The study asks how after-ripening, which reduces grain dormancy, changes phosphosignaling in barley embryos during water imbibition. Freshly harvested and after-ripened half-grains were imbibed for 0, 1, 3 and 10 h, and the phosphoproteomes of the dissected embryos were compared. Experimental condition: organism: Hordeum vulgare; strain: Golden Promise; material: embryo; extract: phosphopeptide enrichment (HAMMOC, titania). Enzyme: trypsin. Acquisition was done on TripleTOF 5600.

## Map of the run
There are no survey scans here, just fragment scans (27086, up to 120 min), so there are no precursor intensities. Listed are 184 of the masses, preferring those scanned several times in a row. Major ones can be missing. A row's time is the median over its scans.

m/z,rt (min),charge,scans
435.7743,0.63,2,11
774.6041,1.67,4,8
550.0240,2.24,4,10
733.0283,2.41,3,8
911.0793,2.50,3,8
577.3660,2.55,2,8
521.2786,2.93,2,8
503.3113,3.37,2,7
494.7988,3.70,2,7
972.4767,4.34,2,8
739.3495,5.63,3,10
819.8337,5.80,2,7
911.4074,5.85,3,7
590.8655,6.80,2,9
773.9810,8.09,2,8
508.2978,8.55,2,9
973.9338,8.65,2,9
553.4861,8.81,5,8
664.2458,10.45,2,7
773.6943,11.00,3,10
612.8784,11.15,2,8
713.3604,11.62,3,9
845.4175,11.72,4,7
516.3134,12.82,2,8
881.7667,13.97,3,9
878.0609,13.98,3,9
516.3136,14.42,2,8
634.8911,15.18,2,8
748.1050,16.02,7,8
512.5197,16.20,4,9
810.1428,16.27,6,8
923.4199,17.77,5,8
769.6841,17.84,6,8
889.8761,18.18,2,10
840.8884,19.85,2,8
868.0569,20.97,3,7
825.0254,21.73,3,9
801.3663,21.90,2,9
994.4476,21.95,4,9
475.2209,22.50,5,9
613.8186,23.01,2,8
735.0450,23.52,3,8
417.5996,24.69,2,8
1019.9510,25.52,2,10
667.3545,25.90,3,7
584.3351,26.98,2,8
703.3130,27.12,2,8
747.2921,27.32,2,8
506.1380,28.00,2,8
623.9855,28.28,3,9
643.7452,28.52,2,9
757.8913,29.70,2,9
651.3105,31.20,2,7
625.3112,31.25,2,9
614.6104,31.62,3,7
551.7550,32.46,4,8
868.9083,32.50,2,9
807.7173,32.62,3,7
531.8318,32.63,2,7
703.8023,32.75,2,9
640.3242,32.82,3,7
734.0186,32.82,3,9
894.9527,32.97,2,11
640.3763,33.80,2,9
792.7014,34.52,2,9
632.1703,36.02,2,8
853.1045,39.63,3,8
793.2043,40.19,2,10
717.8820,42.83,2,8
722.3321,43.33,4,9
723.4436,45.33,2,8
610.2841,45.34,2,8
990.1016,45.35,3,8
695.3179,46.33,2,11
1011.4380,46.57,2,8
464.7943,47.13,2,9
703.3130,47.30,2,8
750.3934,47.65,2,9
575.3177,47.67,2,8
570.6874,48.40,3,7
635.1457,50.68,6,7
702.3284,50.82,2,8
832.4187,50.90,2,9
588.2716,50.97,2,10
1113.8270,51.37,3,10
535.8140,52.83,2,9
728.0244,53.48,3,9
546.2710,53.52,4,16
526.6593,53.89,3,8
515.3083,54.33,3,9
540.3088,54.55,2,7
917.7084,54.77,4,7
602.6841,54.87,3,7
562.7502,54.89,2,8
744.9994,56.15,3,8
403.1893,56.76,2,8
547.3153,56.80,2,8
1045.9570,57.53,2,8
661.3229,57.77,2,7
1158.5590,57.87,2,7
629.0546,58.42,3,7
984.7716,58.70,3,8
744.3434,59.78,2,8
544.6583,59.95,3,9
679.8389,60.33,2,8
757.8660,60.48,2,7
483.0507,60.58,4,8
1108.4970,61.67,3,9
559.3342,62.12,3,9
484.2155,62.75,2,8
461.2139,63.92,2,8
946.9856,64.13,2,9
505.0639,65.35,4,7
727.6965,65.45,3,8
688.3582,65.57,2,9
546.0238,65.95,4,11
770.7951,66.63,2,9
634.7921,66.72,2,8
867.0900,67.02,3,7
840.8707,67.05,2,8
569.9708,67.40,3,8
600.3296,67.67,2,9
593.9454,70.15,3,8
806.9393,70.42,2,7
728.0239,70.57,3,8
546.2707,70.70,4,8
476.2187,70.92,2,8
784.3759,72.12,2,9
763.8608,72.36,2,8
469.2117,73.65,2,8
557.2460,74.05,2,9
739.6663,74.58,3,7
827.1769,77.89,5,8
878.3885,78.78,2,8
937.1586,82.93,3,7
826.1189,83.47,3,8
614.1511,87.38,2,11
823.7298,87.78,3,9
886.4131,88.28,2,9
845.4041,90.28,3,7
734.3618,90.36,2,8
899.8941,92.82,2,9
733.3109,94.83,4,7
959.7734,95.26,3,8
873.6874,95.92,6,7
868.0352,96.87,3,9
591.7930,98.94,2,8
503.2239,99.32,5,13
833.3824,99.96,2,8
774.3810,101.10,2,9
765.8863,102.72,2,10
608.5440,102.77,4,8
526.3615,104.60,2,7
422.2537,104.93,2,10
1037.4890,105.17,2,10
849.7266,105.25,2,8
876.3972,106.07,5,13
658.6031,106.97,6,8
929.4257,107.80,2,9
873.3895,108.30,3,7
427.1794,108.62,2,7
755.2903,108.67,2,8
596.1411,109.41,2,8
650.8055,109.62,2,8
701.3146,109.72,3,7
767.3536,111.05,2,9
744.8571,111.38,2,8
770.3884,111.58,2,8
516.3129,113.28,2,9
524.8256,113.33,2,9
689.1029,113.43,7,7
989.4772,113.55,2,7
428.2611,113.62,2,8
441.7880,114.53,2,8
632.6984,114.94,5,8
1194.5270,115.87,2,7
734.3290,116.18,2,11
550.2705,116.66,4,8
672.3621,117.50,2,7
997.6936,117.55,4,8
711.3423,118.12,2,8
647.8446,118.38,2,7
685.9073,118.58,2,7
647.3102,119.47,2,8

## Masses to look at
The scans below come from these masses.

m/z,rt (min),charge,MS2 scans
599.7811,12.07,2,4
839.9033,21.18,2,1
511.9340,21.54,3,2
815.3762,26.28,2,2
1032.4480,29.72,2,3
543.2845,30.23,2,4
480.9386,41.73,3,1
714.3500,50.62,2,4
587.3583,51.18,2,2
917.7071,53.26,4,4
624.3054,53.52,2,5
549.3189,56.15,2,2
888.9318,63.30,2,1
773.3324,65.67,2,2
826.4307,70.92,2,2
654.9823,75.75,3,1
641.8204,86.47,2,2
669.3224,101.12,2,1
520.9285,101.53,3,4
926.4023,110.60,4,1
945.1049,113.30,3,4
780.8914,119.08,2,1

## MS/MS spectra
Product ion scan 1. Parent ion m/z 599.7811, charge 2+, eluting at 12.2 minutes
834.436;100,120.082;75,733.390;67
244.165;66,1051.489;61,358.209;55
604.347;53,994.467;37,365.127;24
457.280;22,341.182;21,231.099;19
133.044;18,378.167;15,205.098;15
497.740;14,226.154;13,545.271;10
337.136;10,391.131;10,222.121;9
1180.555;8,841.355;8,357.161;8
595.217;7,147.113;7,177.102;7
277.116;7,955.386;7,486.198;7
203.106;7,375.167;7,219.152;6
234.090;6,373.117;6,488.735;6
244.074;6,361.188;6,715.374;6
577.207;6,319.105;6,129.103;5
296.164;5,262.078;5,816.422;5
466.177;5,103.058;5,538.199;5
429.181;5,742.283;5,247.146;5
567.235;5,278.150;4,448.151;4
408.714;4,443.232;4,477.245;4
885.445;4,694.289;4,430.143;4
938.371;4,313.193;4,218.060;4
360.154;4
Interpretation: FGC[+57.0215]TEFVNPK (99%)
Fragment ions:
ion	m/z
y7	834.436
imm(F)	120.082
y6	733.390
y2	244.165
y9	1051.489
y3	358.209
y5	604.347
y8	994.467
b3	365.127
y4	457.280
y3-NH3	341.182
internal-TE	231.099
imm(C(cam))	133.044
internal-TEF	378.167
b2	205.098
y8^2	497.740
y2-H2O	226.154
a3	337.136
internal-C[+57.0215]TE	391.131
b7	841.355
b5	595.217
y1	147.113
a2	177.102
b8	955.386
internal-C[+57.0215]TE-H2O	373.117
y8-H2O^2	488.735
internal-FVN	361.188
y6-H2O	715.374
b5-H2O	577.207
internal-GC[+57.0215]T	319.105
y1-H2O	129.103
y7-H2O	816.422
b4	466.177
internal-C[+57.0215]TEF	538.199
b6	742.283
internal-FV	247.146
internal-GC[+57.0215]TE	448.151
y7-H2O^2	408.714
b8-NH3	938.371
internal-GC[+57.0215]	218.060
internal-TEF-H2O	360.154

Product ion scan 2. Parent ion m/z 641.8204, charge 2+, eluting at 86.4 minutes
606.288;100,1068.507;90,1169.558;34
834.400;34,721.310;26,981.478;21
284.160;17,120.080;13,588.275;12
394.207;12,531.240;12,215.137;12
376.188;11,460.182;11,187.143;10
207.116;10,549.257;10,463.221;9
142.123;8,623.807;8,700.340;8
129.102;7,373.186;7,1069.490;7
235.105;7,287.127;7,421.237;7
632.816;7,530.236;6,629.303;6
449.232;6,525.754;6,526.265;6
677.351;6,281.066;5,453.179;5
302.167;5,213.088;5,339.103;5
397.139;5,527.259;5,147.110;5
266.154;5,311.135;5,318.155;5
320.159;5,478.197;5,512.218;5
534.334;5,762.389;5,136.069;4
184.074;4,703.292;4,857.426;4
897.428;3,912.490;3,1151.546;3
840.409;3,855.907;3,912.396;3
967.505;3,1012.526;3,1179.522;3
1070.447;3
Interpretation: ITSFLDPDGW[+3.9949]K (90%)
Fragment ions:
ion	m/z
y5	606.288
y9	1068.507
y10	1169.558
y7	834.400
y6	721.310
y8	981.478
b3-H2O	284.160
imm(F)	120.080
y5-H2O	588.275
y3	394.207
b2	215.137
internal-FLD	376.188
internal-PDGW[+3.9949]	460.182
a2	187.143
internal-SFLD	463.221
y1-H2O	129.102
internal-SF	235.105
precursor-H2O^2	632.816
b4	449.232
y9-H2O^2	525.754
b6	677.351
b3	302.167
internal-DP	213.088
y1	147.110
y2-NH3	320.159
y6-H2O	703.292
y10-H2O	1151.546

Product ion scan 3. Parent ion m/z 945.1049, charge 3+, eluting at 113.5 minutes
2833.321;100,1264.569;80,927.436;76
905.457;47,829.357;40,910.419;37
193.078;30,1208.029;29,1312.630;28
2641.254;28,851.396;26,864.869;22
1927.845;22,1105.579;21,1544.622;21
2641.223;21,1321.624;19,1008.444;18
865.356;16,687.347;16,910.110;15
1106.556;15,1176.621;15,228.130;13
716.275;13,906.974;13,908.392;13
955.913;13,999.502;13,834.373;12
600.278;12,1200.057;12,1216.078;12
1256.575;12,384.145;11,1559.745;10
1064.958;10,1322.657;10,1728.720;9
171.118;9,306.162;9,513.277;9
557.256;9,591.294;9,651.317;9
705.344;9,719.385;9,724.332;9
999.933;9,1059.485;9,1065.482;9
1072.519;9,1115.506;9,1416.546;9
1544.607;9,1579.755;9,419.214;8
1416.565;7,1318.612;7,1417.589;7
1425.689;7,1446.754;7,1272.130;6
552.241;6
Interpretation: SAQQHTNQS[+79.9663]PEQQLASLSLNDGLISS (50%); S[+79.9663]AQQHTNQSPEQQLASLSLNDGLISS (35%)
The fragments leave the site open.
Fragment ions, taking the likeliest candidate:
ion	m/z
b23^2	1264.569
y9	905.457
b14^2	829.357
y2	193.078
b22^2	1208.029
b15^2	864.869
y11	1105.579
b24	2641.223
b18^2	1008.444
y12	1176.621
b16^2	908.392
b17-H2O^2	955.913
b14-H3PO4	1559.745
b15	1728.720
y3	306.162
y6	591.294
y7	705.344
b18-NH3^2	999.933
b12	1416.546
b13	1544.607
b24-H3PO4^2	1272.130

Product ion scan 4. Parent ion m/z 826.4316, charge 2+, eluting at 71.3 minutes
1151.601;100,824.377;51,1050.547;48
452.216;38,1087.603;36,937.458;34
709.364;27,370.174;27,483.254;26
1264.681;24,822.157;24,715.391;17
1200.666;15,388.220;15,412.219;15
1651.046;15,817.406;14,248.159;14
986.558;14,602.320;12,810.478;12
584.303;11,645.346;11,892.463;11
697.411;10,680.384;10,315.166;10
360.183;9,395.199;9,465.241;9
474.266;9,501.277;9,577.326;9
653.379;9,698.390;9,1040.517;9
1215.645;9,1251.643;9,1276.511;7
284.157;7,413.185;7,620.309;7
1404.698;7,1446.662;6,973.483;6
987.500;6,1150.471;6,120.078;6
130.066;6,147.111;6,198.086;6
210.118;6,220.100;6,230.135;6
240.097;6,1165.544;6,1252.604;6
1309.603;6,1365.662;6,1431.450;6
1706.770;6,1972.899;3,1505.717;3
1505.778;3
Interpretation: ATNTLTLIDSGIGM[+15.9949]TK (99%)
Fragment ions:
ion	m/z
y11	1151.601
y8	824.377
y10	1050.547
y4	452.216
y11-CH4SO	1087.603
y9	937.458
y7	709.364
b4-H2O	370.174
b5-H2O	483.254
y12	1264.681
b7	715.391
b12	1200.666
y4-CH4SO	388.220
y2	248.159
b6	602.320
b8-H2O	810.478
b6-H2O	584.303
internal-SGIG	315.166
y3	395.199
b14	1404.698
y1	147.111
b15	1505.778

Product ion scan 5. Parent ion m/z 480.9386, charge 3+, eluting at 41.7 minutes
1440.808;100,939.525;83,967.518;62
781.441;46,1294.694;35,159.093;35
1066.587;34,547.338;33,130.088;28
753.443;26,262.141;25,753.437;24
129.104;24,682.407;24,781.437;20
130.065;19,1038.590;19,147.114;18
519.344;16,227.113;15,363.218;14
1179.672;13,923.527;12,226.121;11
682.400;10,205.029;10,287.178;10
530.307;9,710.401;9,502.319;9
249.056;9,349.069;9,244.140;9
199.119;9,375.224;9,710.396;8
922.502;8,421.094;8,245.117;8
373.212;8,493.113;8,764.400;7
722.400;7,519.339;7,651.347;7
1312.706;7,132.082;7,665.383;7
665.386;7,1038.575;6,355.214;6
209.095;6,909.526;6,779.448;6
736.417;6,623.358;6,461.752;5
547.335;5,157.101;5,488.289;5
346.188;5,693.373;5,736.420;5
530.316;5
Interpretation: RSFK[+28.0313]YAWVLDK (85%)
Fragment ions:
ion	m/z
precursor	1440.808
a7	939.525
b7	967.518
b10	1294.694
imm(W)	159.093
b8	1066.587
y1-NH3	130.088
a6	753.443
y2	262.141
y1-H2O	129.104
a5	682.407
b6	781.437
a8	1038.590
y1	147.114
a4	519.344
b2-NH3	227.113
a3	363.218
b9	1179.672
b4-NH3	530.307
b2	244.140
y3	375.224
b5	710.396
y2-NH3	245.117
b6-NH3	764.400
b4	547.335
b5-NH3	693.373

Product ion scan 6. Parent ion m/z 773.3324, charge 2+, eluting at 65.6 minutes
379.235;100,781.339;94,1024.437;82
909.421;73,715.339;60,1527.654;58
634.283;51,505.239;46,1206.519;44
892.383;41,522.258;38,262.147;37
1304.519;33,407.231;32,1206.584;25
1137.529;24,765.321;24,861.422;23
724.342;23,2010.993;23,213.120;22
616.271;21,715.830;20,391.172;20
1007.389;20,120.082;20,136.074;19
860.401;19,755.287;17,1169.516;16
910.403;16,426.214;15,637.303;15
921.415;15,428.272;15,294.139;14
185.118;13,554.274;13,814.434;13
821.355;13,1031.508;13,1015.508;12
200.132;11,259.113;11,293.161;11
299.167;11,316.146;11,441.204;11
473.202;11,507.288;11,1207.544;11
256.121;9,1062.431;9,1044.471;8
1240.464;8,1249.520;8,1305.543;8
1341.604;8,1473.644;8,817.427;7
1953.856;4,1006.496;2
Interpretation: QLS[+79.9663]LDQFENESR (99%)
Fragment ions:
ion	m/z
y6	781.339
y8	1024.437
y7	909.421
y5	634.283
y4	505.239
y10-H3PO4	1206.519
y7-NH3	892.383
y2	262.147
y10	1304.519
y9	1137.529
b6	765.321
precursor-H3PO4^2	724.342
y5-H2O	616.271
y6^2	391.172
y8-NH3	1007.389
imm(F)	120.082

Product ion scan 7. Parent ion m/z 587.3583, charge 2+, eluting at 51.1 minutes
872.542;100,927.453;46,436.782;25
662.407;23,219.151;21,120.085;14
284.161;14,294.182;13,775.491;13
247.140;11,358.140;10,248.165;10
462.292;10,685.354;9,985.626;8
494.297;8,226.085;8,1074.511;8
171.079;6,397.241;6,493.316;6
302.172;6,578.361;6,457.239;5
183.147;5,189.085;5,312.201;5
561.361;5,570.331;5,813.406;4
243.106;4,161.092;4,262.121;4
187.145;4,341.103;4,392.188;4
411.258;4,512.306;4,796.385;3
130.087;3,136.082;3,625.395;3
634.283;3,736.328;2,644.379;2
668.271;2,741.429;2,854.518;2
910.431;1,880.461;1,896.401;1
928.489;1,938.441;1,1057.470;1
Interpretation: STLPLTVTITK (99%)
Fragment ions:
ion	m/z
y8	872.542
y8^2	436.782
y6	662.407
b3-H2O	284.161
y7	775.491
y2	248.165
y4	462.292
y9	985.626
b5-H2O	494.297
b2-H2O	171.079
y9^2	493.316
b3	302.172
precursor-H2O^2	578.361
b2	189.085
y5	561.361
a2	161.092
internal-PLTV	411.258
b5	512.306
y1-NH3	130.087
internal-PLTVTI	625.395

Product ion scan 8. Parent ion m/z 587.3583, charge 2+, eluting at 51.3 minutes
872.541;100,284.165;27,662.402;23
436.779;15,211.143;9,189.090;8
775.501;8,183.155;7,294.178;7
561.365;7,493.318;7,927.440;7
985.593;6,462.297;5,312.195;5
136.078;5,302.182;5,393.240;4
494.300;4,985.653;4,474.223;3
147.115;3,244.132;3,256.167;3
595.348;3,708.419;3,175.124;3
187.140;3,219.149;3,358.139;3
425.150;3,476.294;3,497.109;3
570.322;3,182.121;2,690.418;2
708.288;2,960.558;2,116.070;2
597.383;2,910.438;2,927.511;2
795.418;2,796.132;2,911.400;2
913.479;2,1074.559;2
Same precursor as scan 7 and at about the same time. Shared peaks include scan 7's b2, y4, y5, y6, y7, y8, y8^2 and y9^2.
Interpretation: STLPLTVTITK (99%)
Fragment ions:
ion	m/z
y8	872.541
b3-H2O	284.165
y6	662.402
y8^2	436.779
b2	189.090
y7	775.501
y5	561.365
y9^2	493.318
y4	462.297
internal-TLP	312.195
b5-H2O	494.300
y9	985.653
y1	147.115
b6-H2O	595.348

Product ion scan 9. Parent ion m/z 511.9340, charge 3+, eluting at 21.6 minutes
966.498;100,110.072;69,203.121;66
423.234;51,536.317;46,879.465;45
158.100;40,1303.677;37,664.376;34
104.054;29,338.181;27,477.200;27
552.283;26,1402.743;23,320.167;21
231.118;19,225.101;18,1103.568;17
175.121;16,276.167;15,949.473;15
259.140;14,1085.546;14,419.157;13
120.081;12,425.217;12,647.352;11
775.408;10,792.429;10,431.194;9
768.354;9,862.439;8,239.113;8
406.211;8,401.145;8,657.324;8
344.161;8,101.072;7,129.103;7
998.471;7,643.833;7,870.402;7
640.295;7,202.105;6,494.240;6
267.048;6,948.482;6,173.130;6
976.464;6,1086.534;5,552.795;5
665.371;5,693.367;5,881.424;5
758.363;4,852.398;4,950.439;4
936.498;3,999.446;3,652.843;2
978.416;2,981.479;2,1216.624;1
Interpretation: MVSIHSSQQIFTR (99%)
Fragment ions:
ion	m/z
y8	966.498
imm(H)	110.072
a2	203.121
y3	423.234
y4	536.317
y7	879.465
y11	1303.677
y5	664.376
imm(M)	104.054
internal-SIH	338.181
y9^2	552.283
y12	1402.743
b2	231.118
y9	1103.568
y1	175.121
y2	276.167
y8-NH3	949.473
y2-NH3	259.140
y9-H2O	1085.546
imm(F)	120.081
internal-SIHS	425.217
y5-NH3	647.352
y6-NH3	775.408
y6	792.429
y7-NH3	862.439
y3-NH3	406.211
imm(Q)	101.072
b9	998.471
y11-NH3^2	643.833
b8	870.402
y8-H2O	948.482
y9-NH3	1086.534
y12-NH3^2	693.367
b8-H2O	852.398
y10	1216.624

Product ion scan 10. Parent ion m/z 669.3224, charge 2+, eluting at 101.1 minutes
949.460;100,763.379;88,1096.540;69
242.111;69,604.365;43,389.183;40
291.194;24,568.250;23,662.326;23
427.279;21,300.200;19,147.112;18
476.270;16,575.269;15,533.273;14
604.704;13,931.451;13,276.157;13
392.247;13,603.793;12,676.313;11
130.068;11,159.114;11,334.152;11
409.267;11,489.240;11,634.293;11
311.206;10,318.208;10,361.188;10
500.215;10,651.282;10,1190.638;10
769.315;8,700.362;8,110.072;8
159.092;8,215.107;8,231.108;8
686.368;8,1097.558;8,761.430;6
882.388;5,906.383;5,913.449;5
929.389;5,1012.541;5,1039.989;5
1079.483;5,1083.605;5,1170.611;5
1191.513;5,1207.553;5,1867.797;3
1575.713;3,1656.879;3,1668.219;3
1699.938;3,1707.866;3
Interpretation: [+42.0106]-AQFWTEGSLEK (99%)
Fragment ions:
ion	m/z
y8	949.460
y7	763.379
y9	1096.540
b2	242.111
b3	389.183
y6	662.326
y1	147.112
y4	476.270
b4	575.269
y8-H2O	931.451
y2	276.157
y10-H2O^2	603.793
b5	676.313
internal-FW	334.152
a3	361.188
imm(W)	159.092
b10	1191.513
y10-NH3	1207.553

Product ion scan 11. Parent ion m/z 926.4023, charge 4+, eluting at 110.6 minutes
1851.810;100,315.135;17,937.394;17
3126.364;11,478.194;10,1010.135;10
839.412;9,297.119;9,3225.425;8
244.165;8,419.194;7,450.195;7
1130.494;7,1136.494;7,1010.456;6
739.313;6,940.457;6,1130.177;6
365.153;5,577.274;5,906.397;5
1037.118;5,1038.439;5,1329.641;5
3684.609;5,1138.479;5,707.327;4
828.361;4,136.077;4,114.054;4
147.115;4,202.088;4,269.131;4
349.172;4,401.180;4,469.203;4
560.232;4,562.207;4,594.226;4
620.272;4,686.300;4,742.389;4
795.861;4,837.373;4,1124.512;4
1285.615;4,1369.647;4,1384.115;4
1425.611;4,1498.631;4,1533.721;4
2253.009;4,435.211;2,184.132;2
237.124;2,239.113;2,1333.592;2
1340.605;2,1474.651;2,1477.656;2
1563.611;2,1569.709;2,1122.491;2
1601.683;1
Interpretation: [+42.0106]-ASNYVDTTGEEGRFHTHGHHSNSTTPTGEAAS[+79.9663]PK (90%)
Fragment ions:
ion	m/z
precursor^2	1851.810
b3	315.135
y9	937.394
y29	3126.364
b4	478.194
y9-H3PO4	839.412
b3-H2O	297.119
y30	3225.425
y2	244.165
y7	739.313
y10-H3PO4	940.457
y31^3	1130.177
y10	1038.439
y14-H3PO4	1329.641
b20^2	1138.479
imm(Y)	136.077
b1	114.054
y1	147.115
y9^2	469.203
b5-NH3	560.232
b14	1569.709
y11-NH3	1122.491

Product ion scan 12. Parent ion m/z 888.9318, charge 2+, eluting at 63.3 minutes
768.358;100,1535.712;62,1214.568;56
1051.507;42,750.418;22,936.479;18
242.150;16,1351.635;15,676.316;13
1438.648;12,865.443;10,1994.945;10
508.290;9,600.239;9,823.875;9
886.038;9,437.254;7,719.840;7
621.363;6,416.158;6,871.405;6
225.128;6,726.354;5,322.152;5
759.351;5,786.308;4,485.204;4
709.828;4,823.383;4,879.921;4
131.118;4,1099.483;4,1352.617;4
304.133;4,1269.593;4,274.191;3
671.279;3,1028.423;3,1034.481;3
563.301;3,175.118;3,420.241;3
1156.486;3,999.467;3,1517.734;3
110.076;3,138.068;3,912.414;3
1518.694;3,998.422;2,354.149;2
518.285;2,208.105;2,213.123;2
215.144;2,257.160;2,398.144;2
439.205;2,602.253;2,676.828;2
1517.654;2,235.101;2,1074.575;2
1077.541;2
Interpretation: LQPSHYDADEIAYVR (99%)
Fragment ions:
ion	m/z
y13^2	768.358
y13	1535.712
y10	1214.568
y9	1051.507
y6	750.418
y8	936.479
b2	242.150
y11	1351.635
y11^2	676.316
y12	1438.648
y7	865.443
y4	508.290
internal-PSHYD	600.239
y14-NH3^2	823.875
y3	437.254
y12^2	719.840
y5	621.363
internal-HYD	416.158
b6	726.354
internal-PSH	322.152
y13-H2O^2	759.351
b7-H2O	823.383
precursor-H2O^2	879.921
b11	1269.593
y2	274.191
internal-PSHYDA	671.279
y9-NH3	1034.481
b5	563.301
y1	175.118
b10	1156.486
b8	912.414
y13-NH3	1518.694
y2-NH3	257.160

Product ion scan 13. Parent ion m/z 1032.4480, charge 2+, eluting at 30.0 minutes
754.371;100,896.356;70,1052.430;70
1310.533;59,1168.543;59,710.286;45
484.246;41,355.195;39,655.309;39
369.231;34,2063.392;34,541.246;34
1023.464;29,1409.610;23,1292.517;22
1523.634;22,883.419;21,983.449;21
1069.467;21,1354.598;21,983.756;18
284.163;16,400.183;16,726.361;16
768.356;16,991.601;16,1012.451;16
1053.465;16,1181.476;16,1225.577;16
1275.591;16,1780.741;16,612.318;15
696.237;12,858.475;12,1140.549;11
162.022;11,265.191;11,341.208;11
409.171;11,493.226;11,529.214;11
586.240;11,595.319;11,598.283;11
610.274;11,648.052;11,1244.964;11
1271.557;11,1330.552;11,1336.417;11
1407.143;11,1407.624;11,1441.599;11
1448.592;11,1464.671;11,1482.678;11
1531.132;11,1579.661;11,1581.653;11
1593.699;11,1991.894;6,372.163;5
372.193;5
Interpretation: [+42.0106]-AVAAEGGGVEEGVGESSS[+79.9663]PPR (90%); [+42.0106]-AVAAEGGGVEEGVGESS[+79.9663]SPPR (5%)
The fragments leave the site open.
Fragment ions, taking the likeliest candidate:
ion	m/z
b9	754.371
y8	896.356
y10	1052.430
y12	1310.533
b13	1168.543
y6	710.286
b5	484.246
b4	355.195
b8	655.309
y3	369.231
precursor-H2O^2	1023.464
y13	1409.610
y12-H2O	1292.517
y15	1523.634
b10	883.419
precursor-H3PO4^2	983.449
b12	1069.467
b15	1354.598
b3	284.163
b11	1012.451
y11	1181.476
b14	1225.577
y18	1780.741
y6-H3PO4	612.318
a13	1140.549
b7	598.283
y14-H2O	1448.592
y16-H3PO4	1482.678

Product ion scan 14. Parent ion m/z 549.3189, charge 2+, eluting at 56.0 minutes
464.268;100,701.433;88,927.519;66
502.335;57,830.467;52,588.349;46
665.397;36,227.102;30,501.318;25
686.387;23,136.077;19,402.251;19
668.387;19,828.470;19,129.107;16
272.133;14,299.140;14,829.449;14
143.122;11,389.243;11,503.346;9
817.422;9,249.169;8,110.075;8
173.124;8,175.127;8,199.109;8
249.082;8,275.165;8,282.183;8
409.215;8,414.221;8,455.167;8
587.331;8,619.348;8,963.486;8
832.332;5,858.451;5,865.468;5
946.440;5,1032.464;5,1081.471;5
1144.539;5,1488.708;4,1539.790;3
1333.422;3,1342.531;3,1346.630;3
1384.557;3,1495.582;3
Interpretation: GIPELSVINR (99%)
Fragment ions:
ion	m/z
y8^2	464.268
y6	701.433
y8	927.519
y7	830.467
y5	588.349
internal-PE	227.102
y4	501.318
y3	402.251
y2-NH3	272.133
internal-PE-CO	199.109

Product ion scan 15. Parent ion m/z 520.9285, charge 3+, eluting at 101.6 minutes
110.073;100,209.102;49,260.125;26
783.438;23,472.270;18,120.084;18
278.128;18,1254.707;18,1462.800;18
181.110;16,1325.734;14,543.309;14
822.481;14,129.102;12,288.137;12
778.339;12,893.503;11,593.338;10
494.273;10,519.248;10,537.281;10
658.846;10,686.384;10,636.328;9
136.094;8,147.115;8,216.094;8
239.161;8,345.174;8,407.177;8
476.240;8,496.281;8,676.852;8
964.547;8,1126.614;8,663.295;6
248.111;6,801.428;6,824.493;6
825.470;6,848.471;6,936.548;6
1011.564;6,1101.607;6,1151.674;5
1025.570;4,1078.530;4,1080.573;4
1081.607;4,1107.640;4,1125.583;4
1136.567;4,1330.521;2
Interpretation: HAS[+79.9663]FVRPPLNNTK (99%)
Fragment ions:
ion	m/z
imm(H)	110.073
b2	209.102
y7	783.438
imm(F)	120.084
b3-H3PO4	278.128
y11-H3PO4	1254.707
a2	181.110
y12-H3PO4	1325.734
y1-H2O	129.102
b6	778.339
y10^2	593.338
b9-H3PO4^2	494.273
b12-H3PO4^2	658.846
y6	686.384
y1	147.115
y3-NH3	345.174
y4	476.240
y11^2	676.852
b10-H3PO4	1101.607

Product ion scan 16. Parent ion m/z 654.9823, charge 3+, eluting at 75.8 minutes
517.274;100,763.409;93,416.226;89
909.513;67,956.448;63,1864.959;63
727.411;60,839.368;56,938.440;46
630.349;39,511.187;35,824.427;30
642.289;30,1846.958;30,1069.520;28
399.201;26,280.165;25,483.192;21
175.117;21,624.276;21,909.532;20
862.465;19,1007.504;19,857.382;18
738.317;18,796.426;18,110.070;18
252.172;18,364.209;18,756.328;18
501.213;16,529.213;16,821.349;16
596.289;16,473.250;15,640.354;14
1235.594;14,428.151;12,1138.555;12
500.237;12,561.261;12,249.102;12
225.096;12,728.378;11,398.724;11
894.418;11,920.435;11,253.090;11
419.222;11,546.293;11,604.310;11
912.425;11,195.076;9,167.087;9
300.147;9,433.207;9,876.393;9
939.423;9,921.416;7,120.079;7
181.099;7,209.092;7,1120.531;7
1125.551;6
Interpretation: EFDHINTVLS[+79.9663]PITPGSR (99%)
Fragment ions:
ion	m/z
y5	517.274
y4	416.226
y9-H3PO4	909.513
b8	956.448
y7	727.411
b7-H2O	839.368
b8-H2O	938.440
y6	630.349
b4-H2O	511.187
b5	642.289
b9	1069.520
y4-NH3	399.201
y1	175.117
b5-H2O	624.276
y9	1007.504
b7	857.382
b6-H2O	738.317
y8-H3PO4	796.426
imm(H)	110.070
y7^2	364.209
b6	756.328
b11-H3PO4	1235.594
b10-H3PO4	1138.555
y8-H3PO4^2	398.724
y8	894.418
y11^2	604.310
y8-H2O	876.393
b8-NH3	939.423
imm(F)	120.079

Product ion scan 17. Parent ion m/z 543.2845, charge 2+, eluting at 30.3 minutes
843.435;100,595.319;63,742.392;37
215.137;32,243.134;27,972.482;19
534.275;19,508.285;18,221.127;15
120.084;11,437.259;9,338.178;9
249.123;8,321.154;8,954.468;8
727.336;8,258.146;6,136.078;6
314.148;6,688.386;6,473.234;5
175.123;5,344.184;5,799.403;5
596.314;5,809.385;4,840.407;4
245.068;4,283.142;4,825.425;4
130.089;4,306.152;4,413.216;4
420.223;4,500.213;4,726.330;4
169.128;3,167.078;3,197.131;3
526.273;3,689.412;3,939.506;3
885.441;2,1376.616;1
Interpretation: LETFSAVYR (99%)
Fragment ions:
ion	m/z
y7	843.435
y5	595.319
y6	742.392
a2	215.137
b2	243.134
y8	972.482
precursor-H2O^2	534.275
y4	508.285
internal-TF-CO	221.127
imm(F)	120.084
y3	437.259
y2	338.178
internal-TF	249.123
y2-NH3	321.154
y8-H2O	954.468
internal-SAV	258.146
imm(Y)	136.078
b4-H2O	473.234
b3	344.184
y7-H2O	825.425
y7-H2O^2	413.216
y3-NH3	420.223

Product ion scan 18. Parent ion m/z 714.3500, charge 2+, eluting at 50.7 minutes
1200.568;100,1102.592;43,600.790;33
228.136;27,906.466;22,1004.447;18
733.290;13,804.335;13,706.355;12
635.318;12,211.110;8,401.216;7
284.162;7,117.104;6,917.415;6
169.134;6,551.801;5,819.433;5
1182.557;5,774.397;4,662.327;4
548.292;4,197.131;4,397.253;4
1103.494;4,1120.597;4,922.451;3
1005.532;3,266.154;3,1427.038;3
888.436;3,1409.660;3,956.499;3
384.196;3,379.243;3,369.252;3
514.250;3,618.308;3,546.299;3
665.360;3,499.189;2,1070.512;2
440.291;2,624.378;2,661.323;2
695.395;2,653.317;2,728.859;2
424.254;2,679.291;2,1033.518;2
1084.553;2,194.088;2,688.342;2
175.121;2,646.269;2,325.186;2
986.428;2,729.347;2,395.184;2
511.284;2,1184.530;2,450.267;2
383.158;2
Interpretation: VQPVSLASFNS[+79.9663]AK (99%)
Fragment ions:
ion	m/z
y11	1200.568
y11-H3PO4	1102.592
y11^2	600.790
b2	228.136
y9-H3PO4	906.466
y9	1004.447
y6	733.290
y7	804.335
y7-H3PO4	706.355
y6-H3PO4	635.318
b2-NH3	211.110
y4-H3PO4	401.216
internal-PVS	284.162
y8	917.415
internal-PV-CO	169.134
y11-H3PO4^2	551.801
y8-H3PO4	819.433
y11-H2O	1182.557
y5-H3PO4	548.292
internal-PV	197.131
y10	1103.494
y10-H3PO4	1005.532
precursor-H3PO4^2	665.360
y4	499.189
b6	624.378
b7	695.395
b4	424.254
y5	646.269
b3	325.186
y9-H2O	986.428
b5	511.284

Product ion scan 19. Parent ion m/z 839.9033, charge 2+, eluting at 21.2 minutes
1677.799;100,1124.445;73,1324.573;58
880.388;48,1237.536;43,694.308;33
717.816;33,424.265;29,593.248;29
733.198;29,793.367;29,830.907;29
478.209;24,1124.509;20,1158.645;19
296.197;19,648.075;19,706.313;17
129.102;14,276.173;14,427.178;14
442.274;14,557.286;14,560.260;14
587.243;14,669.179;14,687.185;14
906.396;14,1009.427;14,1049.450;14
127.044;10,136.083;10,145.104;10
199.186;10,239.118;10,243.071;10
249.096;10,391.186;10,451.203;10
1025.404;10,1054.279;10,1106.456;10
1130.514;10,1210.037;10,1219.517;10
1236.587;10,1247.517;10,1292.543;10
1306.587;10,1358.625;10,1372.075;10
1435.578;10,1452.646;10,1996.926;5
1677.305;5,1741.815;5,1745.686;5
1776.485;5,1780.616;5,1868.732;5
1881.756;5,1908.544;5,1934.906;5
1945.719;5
Interpretation: ILQSLDESVTDSDEK (99%)
Fragment ions:
ion	m/z
y10	1124.445
y12	1324.573
y8	880.388
y11	1237.536
y13-H2O^2	717.816
y5	593.248
y7	793.367
precursor-H2O^2	830.907
y4	478.209
y1-H2O	129.102
b4	442.274
y9	1009.427
y3	391.186
y10-H2O	1106.456
y11-H2O	1219.517
y12-H2O	1306.587
y13	1452.646

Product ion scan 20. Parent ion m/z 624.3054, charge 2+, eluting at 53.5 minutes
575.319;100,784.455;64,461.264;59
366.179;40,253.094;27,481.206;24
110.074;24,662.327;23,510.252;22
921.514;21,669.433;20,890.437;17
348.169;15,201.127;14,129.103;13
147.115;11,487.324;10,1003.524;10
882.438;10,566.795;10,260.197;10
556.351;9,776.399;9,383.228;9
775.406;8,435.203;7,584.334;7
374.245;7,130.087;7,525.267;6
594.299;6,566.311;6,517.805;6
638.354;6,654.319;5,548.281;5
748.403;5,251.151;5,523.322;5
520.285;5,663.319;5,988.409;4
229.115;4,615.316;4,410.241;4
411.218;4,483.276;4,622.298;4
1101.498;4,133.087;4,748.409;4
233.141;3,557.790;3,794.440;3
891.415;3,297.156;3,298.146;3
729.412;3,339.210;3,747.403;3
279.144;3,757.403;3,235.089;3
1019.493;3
Interpretation: DIHDIS[+79.9663]LNLK (99%)
Fragment ions:
ion	m/z
precursor-H3PO4^2	575.319
y7-H3PO4	784.455
y8-H3PO4^2	461.264
b3	366.179
internal-HD	253.094
b4	481.206
imm(H)	110.074
y8^2	510.252
y8-H3PO4	921.514
y6-H3PO4	669.433
b8-H3PO4	890.437
b3-H2O	348.169
a2	201.127
y1-H2O	129.103
y1	147.115
y4	487.324
b9-H3PO4	1003.524
y7	882.438
y9^2	566.795
y2	260.197
y5-H3PO4	556.351
b7-H3PO4	776.399
y3	374.245
y1-NH3	130.087
b5	594.299
y9-H3PO4^2	517.805
y5	654.319
internal-IH	251.151
b6-H3PO4	663.319
b8	988.409
b2	229.115
b9	1101.498
y9-H2O^2	557.790
y8	1019.493

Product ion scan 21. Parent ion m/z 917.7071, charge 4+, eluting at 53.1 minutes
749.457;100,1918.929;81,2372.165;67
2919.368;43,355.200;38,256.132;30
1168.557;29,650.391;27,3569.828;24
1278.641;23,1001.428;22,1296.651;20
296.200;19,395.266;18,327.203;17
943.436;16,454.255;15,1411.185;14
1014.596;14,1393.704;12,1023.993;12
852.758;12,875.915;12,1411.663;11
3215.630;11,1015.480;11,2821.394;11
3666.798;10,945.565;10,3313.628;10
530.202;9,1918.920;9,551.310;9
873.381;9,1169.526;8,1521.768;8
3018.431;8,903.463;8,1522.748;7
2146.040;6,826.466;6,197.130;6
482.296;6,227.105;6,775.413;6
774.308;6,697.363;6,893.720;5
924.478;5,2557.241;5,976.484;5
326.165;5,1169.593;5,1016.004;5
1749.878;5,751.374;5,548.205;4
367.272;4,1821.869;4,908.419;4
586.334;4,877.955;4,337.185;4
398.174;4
Interpretation: SPAVPVVVPVS[+79.9663]PSPEVQPAGGDGAPKPQPEEQQQGK (70%); SPAVPVVVPVSPS[+79.9663]PEVQPAGGDGAPKPQPEEQQQGK (30%)
The fragments leave the site open.
Fragment ions, taking the likeliest candidate:
ion	m/z
b8	749.457
y19	1918.929
b25	2372.165
y28	2919.368
b4	355.200
b3	256.132
y10	1168.557
b7	650.391
y25^2	1278.641
b13	1296.651
internal-VPV	296.200
internal-VPVV	395.266
a4	327.203
y8	943.436
y28-H3PO4^2	1411.185
b11-H3PO4	1014.596
b14	1393.704
y20^2	1023.993
y25^3	852.758
y17^2	875.915
y27^2	1411.663
y32-H3PO4	3215.630
y20-NH3^2	1015.480
y28-H3PO4	2821.394
b10	945.565
y32	3313.628
b6	551.310
y14	1521.768
y29	3018.431
b15	1522.748
y21	2146.040
internal-VP	197.130
internal-PE	227.105
y12^2	697.363
b17	1749.878
y18	1821.869
y26^3	908.419
b4-H2O	337.185

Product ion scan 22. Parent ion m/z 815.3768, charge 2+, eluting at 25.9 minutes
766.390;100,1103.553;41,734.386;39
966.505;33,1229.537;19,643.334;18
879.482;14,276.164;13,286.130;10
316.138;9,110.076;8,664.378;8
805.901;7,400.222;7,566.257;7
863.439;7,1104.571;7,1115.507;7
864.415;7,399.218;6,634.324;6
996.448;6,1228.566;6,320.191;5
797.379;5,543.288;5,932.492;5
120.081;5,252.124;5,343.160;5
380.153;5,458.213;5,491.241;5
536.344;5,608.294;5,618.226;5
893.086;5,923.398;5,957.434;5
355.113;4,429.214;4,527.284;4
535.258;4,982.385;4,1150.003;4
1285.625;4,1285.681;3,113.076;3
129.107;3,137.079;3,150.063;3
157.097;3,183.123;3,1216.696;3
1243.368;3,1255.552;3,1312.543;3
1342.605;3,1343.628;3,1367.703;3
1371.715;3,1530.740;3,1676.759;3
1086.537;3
Compared with scan 9, this peptide measures about 95.96 Da heavier. The peaks in common include scan 9's y2, y5, y7, y8 and y9.
Interpretation: M[+15.9949]VS[+79.9663]IHSSQQIFTR (99%)
Fragment ions:
ion	m/z
precursor-H3PO4^2	766.390
y9	1103.553
y8	966.505
y11-H3PO4^2	643.334
y7	879.482
y2	276.164
b3-H3PO4	316.138
y5	664.378
b9-H3PO4	996.448
y9-H2O^2	543.288
imm(F)	120.081
b4-H3PO4	429.214
y11-H3PO4	1285.681
y9-NH3	1086.537

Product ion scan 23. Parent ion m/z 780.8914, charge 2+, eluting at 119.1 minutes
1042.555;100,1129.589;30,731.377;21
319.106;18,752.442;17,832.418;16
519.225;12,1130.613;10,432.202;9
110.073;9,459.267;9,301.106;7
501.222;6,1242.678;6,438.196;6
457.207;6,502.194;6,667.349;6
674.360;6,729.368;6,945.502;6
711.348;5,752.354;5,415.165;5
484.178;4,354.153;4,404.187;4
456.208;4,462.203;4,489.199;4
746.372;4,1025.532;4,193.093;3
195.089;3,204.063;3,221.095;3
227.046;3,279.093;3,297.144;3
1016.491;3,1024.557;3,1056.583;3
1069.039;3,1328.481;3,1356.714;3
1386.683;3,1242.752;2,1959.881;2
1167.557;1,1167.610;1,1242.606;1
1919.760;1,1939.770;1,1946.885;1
Interpretation: M[+15.9949]GNLSPLTGSQGQVR (99%)
Fragment ions:
ion	m/z
y10	1042.555
y11	1129.589
y7	731.377
b3	319.106
y8	832.418
b5	519.225
y4	459.267
b5-H2O	501.222
y12	1242.678
b5-NH3	502.194
y6	674.360
b7	729.368
y9	945.502
b7-H2O	711.348
b4-NH3	415.165
y10-NH3	1025.532
y10-H2O	1024.557
y13	1356.714
b14	1386.683

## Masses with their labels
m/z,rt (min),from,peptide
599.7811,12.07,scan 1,FGC[+57.0215]TEFVNPK
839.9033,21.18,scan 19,ILQSLDESVTDSDEK
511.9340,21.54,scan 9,MVSIHSSQQIFTR
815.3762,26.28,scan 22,M[+15.9949]VS[+79.9663]IHSSQQIFTR
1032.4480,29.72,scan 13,[+42.0106]-AVAAEGGGVEEGVGESSS[+79.9663]PPR (site uncertain)
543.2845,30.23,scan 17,LETFSAVYR
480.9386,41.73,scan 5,RSFK[+28.0313]YAWVLDK
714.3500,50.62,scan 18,VQPVSLASFNS[+79.9663]AK
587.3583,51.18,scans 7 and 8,STLPLTVTITK
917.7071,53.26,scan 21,SPAVPVVVPVS[+79.9663]PSPEVQPAGGDGAPKPQPEEQQQGK (site uncertain)
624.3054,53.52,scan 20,DIHDIS[+79.9663]LNLK
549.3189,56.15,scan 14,GIPELSVINR
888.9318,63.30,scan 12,LQPSHYDADEIAYVR
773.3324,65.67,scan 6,QLS[+79.9663]LDQFENESR
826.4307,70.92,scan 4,ATNTLTLIDSGIGM[+15.9949]TK
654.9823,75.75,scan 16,EFDHINTVLS[+79.9663]PITPGSR
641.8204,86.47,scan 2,ITSFLDPDGW[+3.9949]K
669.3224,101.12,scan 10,[+42.0106]-AQFWTEGSLEK
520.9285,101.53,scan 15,HAS[+79.9663]FVRPPLNNTK
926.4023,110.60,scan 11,[+42.0106]-ASNYVDTTGEEGRFHTHGHHSNSTTPTGEAAS[+79.9663]PK
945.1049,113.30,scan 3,SAQQHTNQS[+79.9663]PEQQLASLSLNDGLISS (site uncertain)
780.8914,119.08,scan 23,M[+15.9949]GNLSPLTGSQGQVR